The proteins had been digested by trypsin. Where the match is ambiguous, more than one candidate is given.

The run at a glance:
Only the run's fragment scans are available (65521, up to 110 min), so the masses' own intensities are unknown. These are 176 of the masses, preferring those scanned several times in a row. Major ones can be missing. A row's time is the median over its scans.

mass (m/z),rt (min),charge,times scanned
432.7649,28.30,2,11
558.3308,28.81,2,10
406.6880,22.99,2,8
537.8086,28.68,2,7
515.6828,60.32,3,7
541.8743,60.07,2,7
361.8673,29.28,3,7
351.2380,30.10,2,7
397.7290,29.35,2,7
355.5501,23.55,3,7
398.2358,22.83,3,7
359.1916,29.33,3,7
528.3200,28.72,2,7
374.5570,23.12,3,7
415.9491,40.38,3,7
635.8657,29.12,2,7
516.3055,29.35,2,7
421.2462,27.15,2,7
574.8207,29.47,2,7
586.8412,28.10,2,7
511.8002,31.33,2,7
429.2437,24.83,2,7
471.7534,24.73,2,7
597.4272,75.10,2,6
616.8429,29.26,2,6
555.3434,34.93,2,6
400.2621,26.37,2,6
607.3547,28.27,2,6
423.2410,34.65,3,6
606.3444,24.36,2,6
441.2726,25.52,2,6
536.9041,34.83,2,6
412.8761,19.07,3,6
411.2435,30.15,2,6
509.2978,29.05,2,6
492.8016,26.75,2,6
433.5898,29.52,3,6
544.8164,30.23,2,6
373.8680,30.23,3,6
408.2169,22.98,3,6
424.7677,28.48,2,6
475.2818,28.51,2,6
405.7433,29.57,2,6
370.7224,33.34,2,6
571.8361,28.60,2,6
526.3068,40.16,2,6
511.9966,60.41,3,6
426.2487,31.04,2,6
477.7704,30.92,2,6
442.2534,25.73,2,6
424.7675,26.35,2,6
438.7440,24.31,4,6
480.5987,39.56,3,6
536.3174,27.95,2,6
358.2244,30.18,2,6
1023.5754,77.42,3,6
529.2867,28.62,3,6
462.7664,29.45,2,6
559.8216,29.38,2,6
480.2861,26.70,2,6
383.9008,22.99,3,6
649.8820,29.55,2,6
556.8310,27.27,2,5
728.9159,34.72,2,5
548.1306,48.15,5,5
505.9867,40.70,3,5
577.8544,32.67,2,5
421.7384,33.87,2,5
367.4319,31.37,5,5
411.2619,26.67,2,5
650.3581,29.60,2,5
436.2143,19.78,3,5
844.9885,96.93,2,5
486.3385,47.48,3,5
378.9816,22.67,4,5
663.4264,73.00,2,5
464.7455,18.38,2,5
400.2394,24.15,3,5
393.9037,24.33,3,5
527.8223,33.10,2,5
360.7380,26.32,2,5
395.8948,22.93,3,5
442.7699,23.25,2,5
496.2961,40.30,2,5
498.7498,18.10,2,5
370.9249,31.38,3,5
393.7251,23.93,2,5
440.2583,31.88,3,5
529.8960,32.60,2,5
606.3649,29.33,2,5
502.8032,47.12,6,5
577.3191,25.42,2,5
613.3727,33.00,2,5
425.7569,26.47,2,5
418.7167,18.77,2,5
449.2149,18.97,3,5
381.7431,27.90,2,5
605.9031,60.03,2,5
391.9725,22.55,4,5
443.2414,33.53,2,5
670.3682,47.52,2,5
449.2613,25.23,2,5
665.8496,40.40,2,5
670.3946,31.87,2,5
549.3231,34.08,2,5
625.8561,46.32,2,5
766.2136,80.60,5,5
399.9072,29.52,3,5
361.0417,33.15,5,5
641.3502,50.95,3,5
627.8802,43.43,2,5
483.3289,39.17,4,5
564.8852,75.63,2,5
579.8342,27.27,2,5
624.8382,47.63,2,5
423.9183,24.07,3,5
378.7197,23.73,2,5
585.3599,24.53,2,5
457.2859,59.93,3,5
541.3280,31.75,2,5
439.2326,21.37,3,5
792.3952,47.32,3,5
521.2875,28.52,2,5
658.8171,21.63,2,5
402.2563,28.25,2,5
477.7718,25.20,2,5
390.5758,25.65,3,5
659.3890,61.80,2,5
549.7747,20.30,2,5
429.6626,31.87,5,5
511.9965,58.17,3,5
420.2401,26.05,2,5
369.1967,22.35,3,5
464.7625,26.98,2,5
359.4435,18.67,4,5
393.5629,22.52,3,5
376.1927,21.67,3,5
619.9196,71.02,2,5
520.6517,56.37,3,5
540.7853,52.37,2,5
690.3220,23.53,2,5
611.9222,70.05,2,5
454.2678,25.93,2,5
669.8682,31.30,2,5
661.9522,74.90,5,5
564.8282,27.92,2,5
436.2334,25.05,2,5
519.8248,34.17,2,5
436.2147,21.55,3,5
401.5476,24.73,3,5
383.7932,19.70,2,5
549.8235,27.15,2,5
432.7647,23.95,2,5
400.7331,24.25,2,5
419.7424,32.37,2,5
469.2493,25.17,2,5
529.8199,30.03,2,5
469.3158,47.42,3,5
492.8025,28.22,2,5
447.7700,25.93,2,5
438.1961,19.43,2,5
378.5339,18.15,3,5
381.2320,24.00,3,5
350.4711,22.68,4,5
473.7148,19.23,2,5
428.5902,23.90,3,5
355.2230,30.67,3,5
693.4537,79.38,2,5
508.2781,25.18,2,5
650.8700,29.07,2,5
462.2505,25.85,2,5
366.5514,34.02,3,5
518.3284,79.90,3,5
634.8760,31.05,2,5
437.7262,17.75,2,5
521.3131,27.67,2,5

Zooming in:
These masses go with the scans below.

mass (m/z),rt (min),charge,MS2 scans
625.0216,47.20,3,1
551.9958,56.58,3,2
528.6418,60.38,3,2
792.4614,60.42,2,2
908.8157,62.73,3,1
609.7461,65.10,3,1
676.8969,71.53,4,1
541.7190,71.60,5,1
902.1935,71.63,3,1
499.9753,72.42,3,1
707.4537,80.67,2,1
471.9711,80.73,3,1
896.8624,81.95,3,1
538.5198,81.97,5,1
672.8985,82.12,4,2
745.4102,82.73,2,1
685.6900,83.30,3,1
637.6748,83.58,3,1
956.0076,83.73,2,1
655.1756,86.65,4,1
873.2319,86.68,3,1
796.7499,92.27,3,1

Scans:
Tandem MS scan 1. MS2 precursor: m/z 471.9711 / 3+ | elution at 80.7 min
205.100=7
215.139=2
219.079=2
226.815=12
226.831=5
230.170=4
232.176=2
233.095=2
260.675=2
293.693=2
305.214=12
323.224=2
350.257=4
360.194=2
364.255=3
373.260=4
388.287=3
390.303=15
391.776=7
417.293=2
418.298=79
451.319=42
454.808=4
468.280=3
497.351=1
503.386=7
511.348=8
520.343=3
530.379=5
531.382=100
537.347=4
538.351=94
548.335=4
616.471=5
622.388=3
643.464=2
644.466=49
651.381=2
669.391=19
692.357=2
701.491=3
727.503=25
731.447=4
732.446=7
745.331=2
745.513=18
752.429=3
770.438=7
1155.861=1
Peak identities:
451.32 y1 +K[+304.2071]
538.35 y2 +S
669.39 y3 +M
770.44 y4 +T
418.30 b1 +[+304.2071]-L
531.38 b2 +L
644.47 b3 +L
745.51 b4 +T
520.34 y2-H2O
260.68 y2-H2O^2
651.38 y3-H2O
752.43 y4-H2O
727.50 b4-H2O
390.30 a1
503.39 a2
616.47 a3
205.10 TM-CO internal
215.14 LT internal
219.08 MS internal
233.10 TM internal
305.21 cleaved tag
Peptide call: [+304.2071]-LLLTMSK[+304.2071]
Estimated confidence: 0.99

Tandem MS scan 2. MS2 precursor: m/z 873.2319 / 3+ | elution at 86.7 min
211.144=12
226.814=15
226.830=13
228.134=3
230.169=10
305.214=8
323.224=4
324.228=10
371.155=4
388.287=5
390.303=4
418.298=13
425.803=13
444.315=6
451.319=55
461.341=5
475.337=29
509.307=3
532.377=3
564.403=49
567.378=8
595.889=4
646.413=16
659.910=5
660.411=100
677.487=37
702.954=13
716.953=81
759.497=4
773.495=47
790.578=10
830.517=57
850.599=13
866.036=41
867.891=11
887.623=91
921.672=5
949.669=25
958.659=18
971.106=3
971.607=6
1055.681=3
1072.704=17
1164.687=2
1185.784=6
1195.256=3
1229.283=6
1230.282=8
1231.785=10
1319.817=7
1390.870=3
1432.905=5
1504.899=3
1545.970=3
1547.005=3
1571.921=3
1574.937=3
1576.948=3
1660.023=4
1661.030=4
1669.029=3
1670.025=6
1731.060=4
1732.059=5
Peak identities:
451.32 y1 +K[+304.2071]
564.40 y2 +L
677.49 y3 +L
790.58 y4 +L
887.62 y5 +P
444.32 y5^2
958.66 y6 +A
1072.70 y7 +N
1185.78 y8 +I
1669.03 y13
418.30 b1 +[+304.2071]-L
850.60 b2 +K[+304.2071]
425.80 b2^2
949.67 b3 +V
475.34 b3^2
567.38 b5^2 +PS
595.89 b6^2 +G
1319.82 b7 +E
660.41 b7^2
1432.91 b8 +I
716.95 b8^2
1545.97 b9 +I
773.50 b9^2
1660.02 b10 +N
830.52 b10^2
1731.06 b11 +A
866.04 b11^2
971.11 b13^2 +PL
1055.68 y7-NH3
390.30 a1
921.67 a3
211.14 PL internal
228.13 IN internal
324.23 PLL internal
371.16 PSGE internal
532.38 K[+304.2071]V internal
305.21 cleaved tag
971.61 b13^2 M+1
1661.03 b10 M+1
1732.06 b11 M+1
Peptide call: [+304.2071]-LK[+304.2071]VPSGEIINAPLLLK[+304.2071]
Estimated confidence: 0.99

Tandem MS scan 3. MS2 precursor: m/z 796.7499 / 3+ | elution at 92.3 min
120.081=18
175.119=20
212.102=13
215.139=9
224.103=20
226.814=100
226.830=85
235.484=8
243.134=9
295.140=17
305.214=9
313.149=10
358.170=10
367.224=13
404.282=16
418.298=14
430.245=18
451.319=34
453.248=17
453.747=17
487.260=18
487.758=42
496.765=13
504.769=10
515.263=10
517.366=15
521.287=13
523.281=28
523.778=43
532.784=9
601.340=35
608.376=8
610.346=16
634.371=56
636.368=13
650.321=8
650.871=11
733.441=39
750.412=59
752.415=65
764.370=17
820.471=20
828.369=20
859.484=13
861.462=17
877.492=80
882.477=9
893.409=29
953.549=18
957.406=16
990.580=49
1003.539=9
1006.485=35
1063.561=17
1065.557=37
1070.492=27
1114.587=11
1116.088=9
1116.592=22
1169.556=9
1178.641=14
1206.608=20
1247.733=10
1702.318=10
Peak identities:
175.12 y1 +R
828.37 y7
957.41 y8 +E
1070.49 y9 +L
1169.56 y10 +V
521.29 b2 +[+304.2071]-SE
634.37 b3 +I
733.44 b4 +V
820.47 b5 +S
877.49 b6 +G
990.58 b7 +I
650.32 y6-CH4SO
764.37 y7-CH4SO
893.41 y8-CH4SO
1206.61 y11-CH4SO
859.48 b6-H2O
120.08 immonium F
305.21 cleaved tag
Peptide call: [+304.2071]-SEIVSGIQTVLENSFM[+15.9949]ASR
Estimated confidence: 0.99

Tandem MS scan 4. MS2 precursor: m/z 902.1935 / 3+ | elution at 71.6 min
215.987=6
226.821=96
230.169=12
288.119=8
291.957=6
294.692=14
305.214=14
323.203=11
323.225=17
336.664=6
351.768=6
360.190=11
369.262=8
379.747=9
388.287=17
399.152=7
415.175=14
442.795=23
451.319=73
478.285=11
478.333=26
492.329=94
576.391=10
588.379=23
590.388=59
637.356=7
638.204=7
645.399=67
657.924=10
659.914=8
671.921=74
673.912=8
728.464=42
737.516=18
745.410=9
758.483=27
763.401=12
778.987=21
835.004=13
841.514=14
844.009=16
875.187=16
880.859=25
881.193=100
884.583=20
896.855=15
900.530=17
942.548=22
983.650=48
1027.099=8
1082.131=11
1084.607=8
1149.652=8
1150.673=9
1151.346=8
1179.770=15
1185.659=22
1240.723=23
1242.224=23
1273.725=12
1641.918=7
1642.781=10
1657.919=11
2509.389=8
Peak identities:
451.32 y1 +K[+304.2071]
588.38 y2 +H
294.69 y2^2
645.40 y3 +G
323.20 y3^2
758.48 y4 +I
379.75 y4^2
763.40 y10^2
737.52 b1 +[+304.2071]-K[+304.2071]
369.26 b1^2
884.58 b2 +F
442.80 b2^2
983.65 b3 +V
492.33 b3^2
1179.77 b5 +PV
590.39 b5^2
671.92 b6^2 +Y
728.46 b7^2 +I
778.99 b8^2 +T
900.53 b10^2 +EN
841.51 y5-CH4SO
1084.61 y7-CH4SO
1185.66 y8-CH4SO
1657.92 y12-CH4SO
880.86 p-CH4SO^3
360.19 PVY internal
305.21 cleaved tag
Peptide call: [+304.2071]-K[+304.2071]FVPVYITENM[+15.9949]IGHK[+304.2071]
Estimated confidence: 0.99

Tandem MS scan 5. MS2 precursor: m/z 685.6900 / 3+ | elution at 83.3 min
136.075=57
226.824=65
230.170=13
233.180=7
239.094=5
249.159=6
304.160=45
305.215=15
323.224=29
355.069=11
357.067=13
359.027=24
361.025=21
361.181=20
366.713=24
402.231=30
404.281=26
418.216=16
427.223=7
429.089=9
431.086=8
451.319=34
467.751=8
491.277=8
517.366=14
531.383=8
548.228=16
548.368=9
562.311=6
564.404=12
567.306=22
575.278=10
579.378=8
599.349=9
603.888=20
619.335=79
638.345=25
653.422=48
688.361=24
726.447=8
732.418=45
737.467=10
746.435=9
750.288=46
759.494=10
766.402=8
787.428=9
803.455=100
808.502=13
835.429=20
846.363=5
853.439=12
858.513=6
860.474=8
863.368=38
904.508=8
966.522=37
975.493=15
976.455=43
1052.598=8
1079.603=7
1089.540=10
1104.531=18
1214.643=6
Peak identities:
304.16 y2 +ER
548.23 y4 +ED
750.29 y6 +SD
863.37 y7 +I
976.46 y8 +I
1089.54 y9 +I
491.28 b2 +[+304.2071]-AD
562.31 b3 +A
619.34 b4 +G
732.42 b5 +I
803.46 b6 +A
966.52 b7 +Y
1079.60 b8 +I
136.08 immonium Y
305.22 cleaved tag
Peptide call: [+304.2071]-ADAGIAYIIISDEDER
Estimated confidence: 0.99

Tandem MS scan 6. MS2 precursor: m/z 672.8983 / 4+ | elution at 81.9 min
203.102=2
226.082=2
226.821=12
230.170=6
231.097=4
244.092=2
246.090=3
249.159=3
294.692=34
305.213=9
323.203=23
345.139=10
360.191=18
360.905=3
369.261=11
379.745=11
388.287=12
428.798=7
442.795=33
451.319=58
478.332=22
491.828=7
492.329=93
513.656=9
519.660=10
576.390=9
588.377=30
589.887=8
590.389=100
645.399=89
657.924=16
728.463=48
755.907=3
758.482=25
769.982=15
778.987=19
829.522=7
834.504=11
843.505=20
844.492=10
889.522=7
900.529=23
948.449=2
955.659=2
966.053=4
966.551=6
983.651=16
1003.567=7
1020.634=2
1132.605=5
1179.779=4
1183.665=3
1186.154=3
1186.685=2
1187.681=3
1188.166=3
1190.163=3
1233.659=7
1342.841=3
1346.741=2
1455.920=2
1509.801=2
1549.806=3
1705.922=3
Compared with scan 4, the neutral mass is about 15.99 Da lighter. Shared peaks include scan 4's b10^2, y1, y2, y2^2, y3, y3^2, y4 and y4^2.
Peak identities:
451.32 y1 +K[+304.2071]
588.38 y2 +H
294.69 y2^2
645.40 y3 +G
323.20 y3^2
758.48 y4 +I
379.75 y4^2
889.52 y5 +M
1003.57 y6 +N
1132.61 y7 +E
1233.66 y8 +T
1346.74 y9 +I
1509.80 y10 +Y
1705.92 y12 +PV
369.26 b1^2 +[+304.2071]-K[+304.2071]
442.80 b2^2 +F
983.65 b3 +V
492.33 b3^2
1179.78 b5 +PV
590.39 b5^2
1342.84 b6 +Y
1455.92 b7 +I
728.46 b7^2
778.99 b8^2 +T
843.51 b9^2 +E
900.53 b10^2 +N
966.05 b11^2 +M
769.98 b8-H2O^2
834.50 b9-H2O^2
955.66 a3
203.10 TE-CO internal
226.08 EN-H2O internal
231.10 TE internal
244.09 EN internal
246.09 NM internal
345.14 TEN internal
360.19 PVY internal
305.21 cleaved tag
966.55 b11^2 M+1
Peptide call: [+304.2071]-K[+304.2071]FVPVYITENMIGHK[+304.2071]
Estimated confidence: 0.99

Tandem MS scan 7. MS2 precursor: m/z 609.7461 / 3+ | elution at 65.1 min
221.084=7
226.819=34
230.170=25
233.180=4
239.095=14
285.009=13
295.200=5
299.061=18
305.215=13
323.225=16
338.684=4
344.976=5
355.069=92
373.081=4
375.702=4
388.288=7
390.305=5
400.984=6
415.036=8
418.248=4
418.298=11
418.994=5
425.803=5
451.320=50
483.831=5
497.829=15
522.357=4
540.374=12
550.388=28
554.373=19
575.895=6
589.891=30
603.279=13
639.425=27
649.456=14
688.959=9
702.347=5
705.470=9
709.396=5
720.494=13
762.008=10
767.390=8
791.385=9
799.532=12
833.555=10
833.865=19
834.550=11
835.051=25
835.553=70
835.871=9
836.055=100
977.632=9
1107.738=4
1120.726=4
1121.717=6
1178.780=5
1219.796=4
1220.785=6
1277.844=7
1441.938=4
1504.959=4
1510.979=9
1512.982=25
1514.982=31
Peak identities:
451.32 y1 +K[+304.2071]
550.39 y2 +V
649.46 y3 +V
720.49 y4 +A
977.63 y7 +GSL
705.47 y8^2 +K[+304.2071]
418.30 b1 +[+304.2071]-L
425.80 b2^2 +K[+304.2071]
497.83 b4^2 +GS
1107.74 b5 +L
554.37 b5^2
1178.78 b6 +A
589.89 b6^2
1277.84 b7 +V
639.43 b7^2
688.96 b8^2 +V
390.31 a1
305.22 cleaved tag
Peptide call: [+304.2071]-LK[+304.2071]GSLAVVK[+304.2071]
Estimated confidence: 0.99

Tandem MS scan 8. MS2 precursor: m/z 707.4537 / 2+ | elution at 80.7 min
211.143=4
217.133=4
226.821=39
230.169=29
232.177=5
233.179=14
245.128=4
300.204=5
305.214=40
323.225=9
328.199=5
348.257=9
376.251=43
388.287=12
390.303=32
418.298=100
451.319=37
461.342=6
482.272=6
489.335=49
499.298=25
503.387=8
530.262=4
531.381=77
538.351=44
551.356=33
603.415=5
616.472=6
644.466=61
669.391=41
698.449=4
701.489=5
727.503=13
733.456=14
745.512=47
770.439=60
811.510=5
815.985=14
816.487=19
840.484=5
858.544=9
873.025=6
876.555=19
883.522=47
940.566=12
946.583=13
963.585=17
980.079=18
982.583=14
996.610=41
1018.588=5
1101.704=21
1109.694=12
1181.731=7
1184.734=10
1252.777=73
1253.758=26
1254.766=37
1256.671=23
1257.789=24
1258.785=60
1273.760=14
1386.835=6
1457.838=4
The same neutral mass as scan 1, in a different charge state and at about the same time. Recurring here: scan 1's b1, b2, b3, b4, y1, y2, y3 and y4.
Peak identities:
451.32 y1 +K[+304.2071]
538.35 y2 +S
669.39 y3 +M
770.44 y4 +T
883.52 y5 +L
996.61 y6 +L
418.30 b1 +[+304.2071]-L
531.38 b2 +L
644.47 b3 +L
745.51 b4 +T
876.56 b5 +M
963.59 b6 +S
727.50 b4-H2O
858.54 b5-H2O
390.30 a1
503.39 a2
616.47 a3
698.45 p-H2O^2
305.21 cleaved tag
Peptide call: [+304.2071]-LLLTMSK[+304.2071]
Estimated confidence: 0.99
Probably mixed in: [+304.2071]-ALPFIGDGLK[+304.2071]PVQR [z=3] - b2 489.34, y4 499.30, b4 733.46, b7 1018.59, y7 1101.70, y9 1273.76, y10 1386.84

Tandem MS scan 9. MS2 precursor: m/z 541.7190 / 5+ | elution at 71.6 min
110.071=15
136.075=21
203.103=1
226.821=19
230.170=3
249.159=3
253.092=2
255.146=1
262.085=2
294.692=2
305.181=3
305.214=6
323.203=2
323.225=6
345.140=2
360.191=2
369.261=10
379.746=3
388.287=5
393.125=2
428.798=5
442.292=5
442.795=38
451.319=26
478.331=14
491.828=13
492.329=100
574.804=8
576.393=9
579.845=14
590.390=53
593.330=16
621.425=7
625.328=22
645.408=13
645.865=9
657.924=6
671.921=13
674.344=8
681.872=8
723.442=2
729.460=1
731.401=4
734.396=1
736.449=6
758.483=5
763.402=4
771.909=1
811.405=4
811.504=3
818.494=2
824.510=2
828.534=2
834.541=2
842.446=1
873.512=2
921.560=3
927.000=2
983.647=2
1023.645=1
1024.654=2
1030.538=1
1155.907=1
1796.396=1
The same neutral mass as scan 4, at another charge and at about the same time. Recurring here: that scan's b5^2, b6^2, y1, y2^2, y3^2, y4, y4^2 and y10^2.
Peak identities:
451.32 y1 +K[+304.2071]
294.69 y2^2 +H
323.20 y3^2 +G
758.48 y4 +I
379.75 y4^2
574.80 y7^2 +ENM[+15.9949]
625.33 y8^2 +T
681.87 y9^2 +I
763.40 y10^2 +Y
369.26 b1^2 +[+304.2071]-K[+304.2071]
442.80 b2^2 +F
983.65 b3 +V
492.33 b3^2
590.39 b5^2 +PV
671.92 b6^2 +Y
593.33 y8-CH4SO^2
731.40 y10-CH4SO^2
262.09 NM[+15.9949] internal
345.14 TEN internal
360.19 PVY internal
110.07 immonium H
136.08 immonium Y
305.21 cleaved tag
Peptide call: [+304.2071]-K[+304.2071]FVPVYITENM[+15.9949]IGHK[+304.2071]
Estimated confidence: 0.99

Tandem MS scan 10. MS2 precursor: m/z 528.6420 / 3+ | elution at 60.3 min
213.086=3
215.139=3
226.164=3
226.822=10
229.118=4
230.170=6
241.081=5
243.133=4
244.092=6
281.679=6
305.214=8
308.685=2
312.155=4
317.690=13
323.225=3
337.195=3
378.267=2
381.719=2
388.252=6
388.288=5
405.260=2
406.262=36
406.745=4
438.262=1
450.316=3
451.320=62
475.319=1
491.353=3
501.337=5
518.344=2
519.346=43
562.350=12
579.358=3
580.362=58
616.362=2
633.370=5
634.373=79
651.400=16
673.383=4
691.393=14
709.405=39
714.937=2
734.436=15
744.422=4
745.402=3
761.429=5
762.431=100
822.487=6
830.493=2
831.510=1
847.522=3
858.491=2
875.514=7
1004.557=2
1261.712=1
Peak identities:
451.32 y1 +K[+304.2071]
226.16 y1^2
580.36 y2 +E
709.41 y3 +E
822.49 y4 +L
406.26 b1 +[+304.2071]-T
519.35 b2 +L
634.37 b3 +D
762.43 b4 +Q
875.51 b5 +L
1004.56 b6 +E
562.35 y2-H2O
281.68 y2-H2O^2
691.39 y3-H2O
501.34 b2-H2O
616.36 b3-H2O
744.42 b4-H2O
745.40 b4-NH3
858.49 b5-NH3
378.27 a1
491.35 a2
734.44 a4
847.52 a5
215.14 LE-CO internal
229.12 LD internal
243.13 LE internal
244.09 DQ internal
305.21 cleaved tag
Peptide call: [+304.2071]-TLDQLEEK[+304.2071]
Estimated confidence: 0.99

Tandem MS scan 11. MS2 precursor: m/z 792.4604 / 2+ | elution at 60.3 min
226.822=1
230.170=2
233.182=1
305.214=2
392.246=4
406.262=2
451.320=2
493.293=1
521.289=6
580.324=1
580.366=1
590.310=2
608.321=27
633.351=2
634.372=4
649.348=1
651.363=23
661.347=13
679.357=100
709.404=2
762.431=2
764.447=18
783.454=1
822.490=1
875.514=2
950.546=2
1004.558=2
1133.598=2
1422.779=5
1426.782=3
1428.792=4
Same neutral mass as scan 10, at another charge and at about the same time. Recurring here: that scan's b3, b4, b5, b6, y1, y2, y3 and y4.
Peak identities:
451.32 y1 +K[+304.2071]
580.37 y2 +E
709.40 y3 +E
822.49 y4 +L
950.55 y5 +Q
406.26 b1 +[+304.2071]-T
634.37 b3 +LD
762.43 b4 +Q
875.51 b5 +L
1004.56 b6 +E
1133.60 b7 +E
783.45 p-H2O^2
305.21 cleaved tag
Peptide call: [+304.2071]-TLDQLEEK[+304.2071]
Estimated confidence: 0.90

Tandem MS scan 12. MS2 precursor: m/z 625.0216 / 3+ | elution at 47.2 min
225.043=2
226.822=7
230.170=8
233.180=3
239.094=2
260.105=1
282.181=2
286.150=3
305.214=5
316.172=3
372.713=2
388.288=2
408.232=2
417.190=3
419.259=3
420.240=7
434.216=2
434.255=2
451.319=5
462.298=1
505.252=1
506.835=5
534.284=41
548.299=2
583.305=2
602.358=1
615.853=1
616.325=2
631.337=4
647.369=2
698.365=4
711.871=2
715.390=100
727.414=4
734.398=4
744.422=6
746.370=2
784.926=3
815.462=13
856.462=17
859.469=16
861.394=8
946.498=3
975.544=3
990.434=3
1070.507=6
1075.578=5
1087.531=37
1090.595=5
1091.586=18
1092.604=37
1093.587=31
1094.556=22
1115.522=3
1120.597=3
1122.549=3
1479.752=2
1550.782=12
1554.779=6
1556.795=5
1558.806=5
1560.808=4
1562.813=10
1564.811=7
Peak identities:
451.32 y1 +K[+304.2071]
506.84 y3^2 +EK[+304.2071]
727.41 y6^2 +YYD
420.24 b1 +[+304.2071]-D
583.31 b2 +Y
746.37 b3 +Y
861.39 b4 +D
990.43 b5 +E
711.87 b6^2 +K[+304.2071]
305.21 cleaved tag
Peptide call: [+304.2071]-DYYDEK[+304.2071]K[+304.2071]
Estimated confidence: 0.90
Probably mixed in: [+304.2071]-NDPLAMQR [z=2] - y3 434.22, y4 505.25, b2 534.28, b3 631.34, y6 715.39, b4 744.42, b5 815.46, b6 946.50

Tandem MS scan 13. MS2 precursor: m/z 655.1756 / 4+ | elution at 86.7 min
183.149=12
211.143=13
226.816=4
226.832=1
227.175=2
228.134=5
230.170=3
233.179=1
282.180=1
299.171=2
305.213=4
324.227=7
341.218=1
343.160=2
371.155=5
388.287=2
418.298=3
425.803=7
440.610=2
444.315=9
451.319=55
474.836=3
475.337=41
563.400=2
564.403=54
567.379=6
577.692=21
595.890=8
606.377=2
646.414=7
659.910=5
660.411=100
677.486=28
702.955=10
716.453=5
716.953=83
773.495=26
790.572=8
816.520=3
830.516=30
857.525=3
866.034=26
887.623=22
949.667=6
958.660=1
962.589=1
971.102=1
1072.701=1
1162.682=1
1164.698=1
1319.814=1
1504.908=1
The same neutral mass as scan 2, at another charge and at about the same time. The peaks in common include scan 2's y1, y2, y3, y4, y5, y5^2, y6 and y7.
Peak identities:
451.32 y1 +K[+304.2071]
564.40 y2 +L
677.49 y3 +L
790.57 y4 +L
887.62 y5 +P
444.32 y5^2
958.66 y6 +A
1072.70 y7 +N
418.30 b1 +[+304.2071]-L
425.80 b2^2 +K[+304.2071]
949.67 b3 +V
475.34 b3^2
567.38 b5^2 +PS
595.89 b6^2 +G
1319.81 b7 +E
660.41 b7^2
716.95 b8^2 +I
773.50 b9^2 +I
830.52 b10^2 +N
866.03 b11^2 +A
971.10 b13^2 +PL
857.53 b11-NH3^2
962.59 b13-NH3^2
183.15 PL-CO internal
211.14 PL internal
227.18 II internal
228.13 IN internal
282.18 APL internal
299.17 INA internal
324.23 PLL internal
341.22 IIN internal
371.16 PSGE internal
305.21 cleaved tag
Peptide call: [+304.2071]-LK[+304.2071]VPSGEIINAPLLLK[+304.2071]
Estimated confidence: 0.99

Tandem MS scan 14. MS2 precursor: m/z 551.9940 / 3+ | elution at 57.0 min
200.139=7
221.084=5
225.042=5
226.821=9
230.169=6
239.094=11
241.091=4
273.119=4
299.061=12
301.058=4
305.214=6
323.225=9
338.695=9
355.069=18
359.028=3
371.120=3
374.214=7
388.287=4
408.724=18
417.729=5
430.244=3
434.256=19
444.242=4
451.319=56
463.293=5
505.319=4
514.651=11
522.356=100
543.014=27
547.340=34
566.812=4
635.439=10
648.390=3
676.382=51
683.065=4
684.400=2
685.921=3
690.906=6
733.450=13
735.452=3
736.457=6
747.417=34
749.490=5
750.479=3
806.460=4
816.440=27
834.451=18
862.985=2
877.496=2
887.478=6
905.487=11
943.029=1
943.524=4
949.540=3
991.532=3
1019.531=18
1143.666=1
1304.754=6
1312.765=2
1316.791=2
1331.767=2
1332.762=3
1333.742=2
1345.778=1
Peak identities:
451.32 y1 +K[+304.2071]
522.36 y2 +A
635.44 y3 +I
749.49 y4 +N
434.26 b1 +[+304.2071]-E
547.34 b2 +L
676.38 b3 +E
747.42 b4 +A
834.45 b5 +S
905.49 b6 +A
1019.53 b7 +N
816.44 b5-H2O
887.48 b6-H2O
648.39 a3
806.46 a5
877.50 a6
991.53 a7
273.12 SAN internal
305.21 cleaved tag
Peptide call: [+304.2071]-ELEASANIAK[+304.2071]
Estimated confidence: 0.99

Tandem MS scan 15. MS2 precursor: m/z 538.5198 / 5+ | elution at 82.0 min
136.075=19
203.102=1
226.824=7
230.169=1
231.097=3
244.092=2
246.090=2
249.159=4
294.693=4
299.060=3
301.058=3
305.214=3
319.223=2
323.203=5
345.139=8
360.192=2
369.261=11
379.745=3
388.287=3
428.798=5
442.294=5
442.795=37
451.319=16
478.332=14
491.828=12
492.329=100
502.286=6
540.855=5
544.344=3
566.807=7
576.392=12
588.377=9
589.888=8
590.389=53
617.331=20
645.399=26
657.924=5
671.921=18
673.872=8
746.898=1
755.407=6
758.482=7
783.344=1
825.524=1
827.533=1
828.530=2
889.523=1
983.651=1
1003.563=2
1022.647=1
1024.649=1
The same neutral mass as scan 6, in a different charge state and at about the same time. The peaks in common include scan 6's y2, y2^2, y3, y3^2, y4, y4^2, y5 and y6.
Peak identities:
451.32 y1 +K[+304.2071]
588.38 y2 +H
294.69 y2^2
645.40 y3 +G
323.20 y3^2
758.48 y4 +I
379.75 y4^2
889.52 y5 +M
1003.56 y6 +N
502.29 y6^2
566.81 y7^2 +E
617.33 y8^2 +T
673.87 y9^2 +I
755.41 y10^2 +Y
369.26 b1^2 +[+304.2071]-K[+304.2071]
442.80 b2^2 +F
983.65 b3 +V
492.33 b3^2
540.86 b4^2 +P
590.39 b5^2 +V
671.92 b6^2 +Y
746.90 y10-NH3^2
203.10 TE-CO internal
231.10 TE internal
244.09 EN internal
246.09 NM internal
345.14 TEN internal
360.19 PVY internal
136.08 immonium Y
305.21 cleaved tag
Peptide call: [+304.2071]-K[+304.2071]FVPVYITENMIGHK[+304.2071]
Estimated confidence: 0.99

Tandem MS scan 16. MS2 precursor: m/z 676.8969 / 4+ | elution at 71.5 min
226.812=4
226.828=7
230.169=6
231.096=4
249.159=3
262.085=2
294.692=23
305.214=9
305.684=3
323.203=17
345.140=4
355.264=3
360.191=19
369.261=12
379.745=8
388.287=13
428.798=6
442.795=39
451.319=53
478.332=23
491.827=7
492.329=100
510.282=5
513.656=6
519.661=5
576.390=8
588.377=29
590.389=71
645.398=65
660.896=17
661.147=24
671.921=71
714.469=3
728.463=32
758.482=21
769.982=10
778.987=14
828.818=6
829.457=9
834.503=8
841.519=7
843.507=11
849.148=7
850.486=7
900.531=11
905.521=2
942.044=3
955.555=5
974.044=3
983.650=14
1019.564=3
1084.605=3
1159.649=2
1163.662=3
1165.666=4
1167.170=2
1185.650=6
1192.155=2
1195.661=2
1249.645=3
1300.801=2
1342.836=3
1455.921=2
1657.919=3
The same neutral mass as scan 9, at another charge and at about the same time. Recurring here: that scan's b3^2, b5^2, b6^2, y1, y2^2, y3^2, y4 and y4^2.
Peak identities:
451.32 y1 +K[+304.2071]
588.38 y2 +H
294.69 y2^2
645.40 y3 +G
323.20 y3^2
758.48 y4 +I
379.75 y4^2
905.52 y5 +M[+15.9949]
1019.56 y6 +N
510.28 y6^2
1249.65 y8 +TE
369.26 b1^2 +[+304.2071]-K[+304.2071]
442.80 b2^2 +F
983.65 b3 +V
492.33 b3^2
590.39 b5^2 +PV
1342.84 b6 +Y
671.92 b6^2
1455.92 b7 +I
728.46 b7^2
778.99 b8^2 +T
843.51 b9^2 +E
900.53 b10^2 +N
974.04 b11^2 +M[+15.9949]
841.52 y5-CH4SO
1084.61 y7-CH4SO
1185.65 y8-CH4SO
1657.92 y12-CH4SO
769.98 b8-H2O^2
834.50 b9-H2O^2
660.90 p-CH4SO^4
231.10 TE internal
262.09 NM[+15.9949] internal
345.14 TEN internal
360.19 PVY internal
305.21 cleaved tag
661.15 p-CH4SO^4 M+1
Peptide call: [+304.2071]-K[+304.2071]FVPVYITENM[+15.9949]IGHK[+304.2071]
Estimated confidence: 0.99

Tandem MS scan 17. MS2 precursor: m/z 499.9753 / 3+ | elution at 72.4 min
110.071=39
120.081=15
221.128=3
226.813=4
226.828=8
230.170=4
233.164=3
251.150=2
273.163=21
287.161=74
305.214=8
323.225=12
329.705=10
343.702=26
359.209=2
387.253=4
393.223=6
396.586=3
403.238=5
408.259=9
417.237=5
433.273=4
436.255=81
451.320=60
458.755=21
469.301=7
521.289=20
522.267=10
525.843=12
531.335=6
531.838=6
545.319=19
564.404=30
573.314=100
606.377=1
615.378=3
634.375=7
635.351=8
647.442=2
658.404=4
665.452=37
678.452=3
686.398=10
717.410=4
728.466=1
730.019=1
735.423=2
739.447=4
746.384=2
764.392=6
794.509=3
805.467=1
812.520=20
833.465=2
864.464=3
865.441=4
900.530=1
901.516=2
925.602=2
Peak identities:
451.32 y1 +K[+304.2071]
564.40 y2 +I
665.45 y3 +T
812.52 y4 +F
925.60 y5 +L
531.84 y6^2 +H
436.26 b1 +[+304.2071]-M
573.31 b2 +H
287.16 b2^2
686.40 b3 +L
343.70 b3^2
833.47 b4 +F
417.24 b4^2
647.44 y3-H2O
794.51 y4-H2O
458.76 b5-H2O^2
408.26 a1
545.32 a2
658.40 a3
805.47 a4
251.15 HL internal
110.07 immonium H
120.08 immonium F
305.21 cleaved tag
Peptide call: [+304.2071]-MHLFTIK[+304.2071]
Estimated confidence: 0.99

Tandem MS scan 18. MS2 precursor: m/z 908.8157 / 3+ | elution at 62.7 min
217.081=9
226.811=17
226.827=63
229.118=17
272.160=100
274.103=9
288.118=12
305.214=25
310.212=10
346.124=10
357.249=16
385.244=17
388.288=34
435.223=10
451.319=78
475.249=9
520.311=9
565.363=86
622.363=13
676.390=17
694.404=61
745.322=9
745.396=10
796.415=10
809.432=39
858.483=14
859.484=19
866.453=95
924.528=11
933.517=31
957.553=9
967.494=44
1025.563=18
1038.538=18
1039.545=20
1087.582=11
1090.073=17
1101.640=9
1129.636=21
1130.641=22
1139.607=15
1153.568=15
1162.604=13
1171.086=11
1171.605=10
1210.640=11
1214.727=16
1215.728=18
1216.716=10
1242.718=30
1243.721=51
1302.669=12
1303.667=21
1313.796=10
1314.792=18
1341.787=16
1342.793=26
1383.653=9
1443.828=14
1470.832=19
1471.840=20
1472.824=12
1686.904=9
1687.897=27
Peak identities:
451.32 y1 +K[+304.2071]
565.36 y2 +N
694.40 y3 +E
809.43 y4 +D
866.45 y5 +G
967.49 y6 +T
1038.54 y7 +A
1153.57 y8 +D
1383.65 y10 +ET
272.16 b3 +TGL
385.24 b4 +L
933.52 b8
1129.64 b10 +PV
1242.72 b11 +I
1341.79 b12 +V
1470.83 b13 +E
1686.90 b15 +TD
676.39 y3-H2O
475.25 y6-H2O^2
357.25 a4
1101.64 a10
1214.73 a11
1313.80 a12
217.08 TD internal
229.12 VE internal
274.10 TGD internal
288.12 TDA internal
310.21 PVI internal
346.12 ETD internal
305.21 cleaved tag
1039.55 y7 M+1
1130.64 b10 M+1
1215.73 a11 M+1
1471.84 b13 M+1
Peptide call: TGLLYTQRPVIVETDATGDENK[+304.2071]
Estimated confidence: 0.99

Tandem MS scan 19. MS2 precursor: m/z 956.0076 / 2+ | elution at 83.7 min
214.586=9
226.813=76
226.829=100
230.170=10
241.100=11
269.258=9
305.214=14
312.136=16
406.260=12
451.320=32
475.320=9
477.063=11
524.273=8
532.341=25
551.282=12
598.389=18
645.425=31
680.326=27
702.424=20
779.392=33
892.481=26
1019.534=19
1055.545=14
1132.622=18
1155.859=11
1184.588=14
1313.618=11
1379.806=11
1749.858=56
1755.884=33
Peak identities:
451.32 y1 +K[+304.2071]
598.39 y2 +F
1019.53 y5 +YEE
1132.62 y6 +I
551.28 b2 +[+304.2071]-MD
680.33 b3 +E
779.39 b4 +V
892.48 b5 +I
1055.55 b6 +Y
1184.59 b7 +E
1313.62 b8 +E
305.21 cleaved tag
Peptide call: [+304.2071]-MDEVIYEEFK[+304.2071]
Estimated confidence: 0.99

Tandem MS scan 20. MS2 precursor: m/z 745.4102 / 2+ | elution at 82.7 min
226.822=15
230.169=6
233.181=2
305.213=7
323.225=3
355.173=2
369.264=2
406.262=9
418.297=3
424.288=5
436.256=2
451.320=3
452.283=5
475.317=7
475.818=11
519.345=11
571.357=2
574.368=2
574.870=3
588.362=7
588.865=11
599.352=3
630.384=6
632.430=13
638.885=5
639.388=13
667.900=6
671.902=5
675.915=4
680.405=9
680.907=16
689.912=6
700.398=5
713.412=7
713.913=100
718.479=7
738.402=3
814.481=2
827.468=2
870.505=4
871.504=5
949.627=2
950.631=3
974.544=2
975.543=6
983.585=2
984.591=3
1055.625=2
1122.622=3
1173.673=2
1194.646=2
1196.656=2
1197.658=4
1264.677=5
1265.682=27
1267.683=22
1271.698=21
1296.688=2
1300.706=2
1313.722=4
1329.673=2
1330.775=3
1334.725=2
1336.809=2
Peak identities:
452.28 b1 +[+304.2071]-F
599.35 b2 +F
700.40 b3 +T
870.51 b5 +IG
983.59 b6 +L
827.47 y9-CH4SO
974.54 y10-CH4SO
424.29 a1
571.36 a2
713.41 p-CH4SO^2
305.21 cleaved tag
Peptide call: [+304.2071]-FFTIGLAGGM[+15.9949]R
Estimated confidence: 0.90

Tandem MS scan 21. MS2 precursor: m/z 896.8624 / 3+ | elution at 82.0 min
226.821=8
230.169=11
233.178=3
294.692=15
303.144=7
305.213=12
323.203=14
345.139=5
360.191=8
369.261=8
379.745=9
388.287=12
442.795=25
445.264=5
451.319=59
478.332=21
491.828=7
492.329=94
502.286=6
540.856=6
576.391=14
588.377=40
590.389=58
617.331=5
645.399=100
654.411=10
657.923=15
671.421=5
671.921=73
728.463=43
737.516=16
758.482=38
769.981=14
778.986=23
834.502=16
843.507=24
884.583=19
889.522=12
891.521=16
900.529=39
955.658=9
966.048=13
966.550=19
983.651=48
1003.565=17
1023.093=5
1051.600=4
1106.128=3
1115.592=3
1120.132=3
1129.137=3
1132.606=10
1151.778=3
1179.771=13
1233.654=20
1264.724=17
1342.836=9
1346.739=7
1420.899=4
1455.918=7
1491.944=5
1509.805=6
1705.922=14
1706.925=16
Same neutral mass as scan 6, at another charge and at about the same time. The peaks in common include that scan's y4^2, y5, y6, y7, y8, y9, y10 and y12.
Peak identities:
451.32 y1 +K[+304.2071]
588.38 y2 +H
294.69 y2^2
645.40 y3 +G
323.20 y3^2
758.48 y4 +I
379.75 y4^2
889.52 y5 +M
445.26 y5^2
1003.57 y6 +N
502.29 y6^2
1132.61 y7 +E
1233.65 y8 +T
617.33 y8^2
1346.74 y9 +I
1509.81 y10 +Y
1705.92 y12 +PV
737.52 b1 +[+304.2071]-K[+304.2071]
369.26 b1^2
884.58 b2 +F
442.80 b2^2
983.65 b3 +V
492.33 b3^2
540.86 b4^2 +P
1179.77 b5 +V
590.39 b5^2
1342.84 b6 +Y
671.92 b6^2
1455.92 b7 +I
728.46 b7^2
778.99 b8^2 +T
843.51 b9^2 +E
900.53 b10^2 +N
966.05 b11^2 +M
769.98 b8-H2O^2
834.50 b9-H2O^2
891.52 b10-H2O^2
955.66 a3
1151.78 a5
345.14 TEN internal
360.19 PVY internal
305.21 cleaved tag
966.55 b11^2 M+1
1706.93 y12 M+1
Peptide call: [+304.2071]-K[+304.2071]FVPVYITENMIGHK[+304.2071]
Estimated confidence: 0.99

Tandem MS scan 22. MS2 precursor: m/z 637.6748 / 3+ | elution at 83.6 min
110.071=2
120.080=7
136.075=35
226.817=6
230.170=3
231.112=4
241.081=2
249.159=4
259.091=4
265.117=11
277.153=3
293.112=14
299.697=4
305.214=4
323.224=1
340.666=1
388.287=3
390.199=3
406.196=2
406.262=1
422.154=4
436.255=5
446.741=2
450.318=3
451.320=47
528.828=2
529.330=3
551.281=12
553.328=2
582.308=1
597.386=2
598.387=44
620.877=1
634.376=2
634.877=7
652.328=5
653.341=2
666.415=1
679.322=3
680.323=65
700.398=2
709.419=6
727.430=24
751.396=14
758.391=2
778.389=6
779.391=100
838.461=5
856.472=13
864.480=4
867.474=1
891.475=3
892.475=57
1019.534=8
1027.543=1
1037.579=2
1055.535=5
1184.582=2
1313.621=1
Same neutral mass as scan 19, at another charge and at about the same time. Shared peaks include scan 19's b4, b5, b6, b7, b8, y1, y2 and y5.
Peak identities:
451.32 y1 +K[+304.2071]
598.39 y2 +F
299.70 y2^2
727.43 y3 +E
856.47 y4 +E
1019.53 y5 +Y
436.26 b1 +[+304.2071]-M
551.28 b2 +D
680.32 b3 +E
779.39 b4 +V
892.48 b5 +I
1055.54 b6 +Y
1184.58 b7 +E
1313.62 b8 +E
709.42 y3-H2O
838.46 y4-H2O
652.33 a3
751.40 a4
864.48 a5
1027.54 a6
241.08 EE-H2O internal
249.16 IY-CO internal
259.09 EE internal
265.12 YE-CO internal
277.15 IY internal
293.11 YE internal
406.20 IYE internal
422.15 YEE internal
120.08 immonium F
136.08 immonium Y
305.21 cleaved tag
Peptide call: [+304.2071]-MDEVIYEEFK[+304.2071]
Estimated confidence: 0.99

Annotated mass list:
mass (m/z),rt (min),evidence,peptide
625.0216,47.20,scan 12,[+304.2071]-DYYDEK[+304.2071]K[+304.2071]
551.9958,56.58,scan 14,[+304.2071]-ELEASANIAK[+304.2071]
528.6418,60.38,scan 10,[+304.2071]-TLDQLEEK[+304.2071]
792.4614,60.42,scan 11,[+304.2071]-TLDQLEEK[+304.2071]
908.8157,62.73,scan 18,TGLLYTQRPVIVETDATGDENK[+304.2071]
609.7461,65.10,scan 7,[+304.2071]-LK[+304.2071]GSLAVVK[+304.2071]
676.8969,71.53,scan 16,[+304.2071]-K[+304.2071]FVPVYITENM[+15.9949]IGHK[+304.2071]
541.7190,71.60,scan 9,[+304.2071]-K[+304.2071]FVPVYITENM[+15.9949]IGHK[+304.2071]
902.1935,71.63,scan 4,[+304.2071]-K[+304.2071]FVPVYITENM[+15.9949]IGHK[+304.2071]
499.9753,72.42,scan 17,[+304.2071]-MHLFTIK[+304.2071]
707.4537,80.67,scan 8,[+304.2071]-LLLTMSK[+304.2071]
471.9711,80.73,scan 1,[+304.2071]-LLLTMSK[+304.2071]
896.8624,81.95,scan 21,[+304.2071]-K[+304.2071]FVPVYITENMIGHK[+304.2071]
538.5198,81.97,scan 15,[+304.2071]-K[+304.2071]FVPVYITENMIGHK[+304.2071]
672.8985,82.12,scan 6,[+304.2071]-K[+304.2071]FVPVYITENMIGHK[+304.2071]
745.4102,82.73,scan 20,[+304.2071]-FFTIGLAGGM[+15.9949]R
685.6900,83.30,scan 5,[+304.2071]-ADAGIAYIIISDEDER
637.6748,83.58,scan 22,[+304.2071]-MDEVIYEEFK[+304.2071]
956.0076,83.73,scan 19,[+304.2071]-MDEVIYEEFK[+304.2071]
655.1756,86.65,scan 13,[+304.2071]-LK[+304.2071]VPSGEIINAPLLLK[+304.2071]
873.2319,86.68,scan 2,[+304.2071]-LK[+304.2071]VPSGEIINAPLLLK[+304.2071]
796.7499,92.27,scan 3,[+304.2071]-SEIVSGIQTVLENSFM[+15.9949]ASR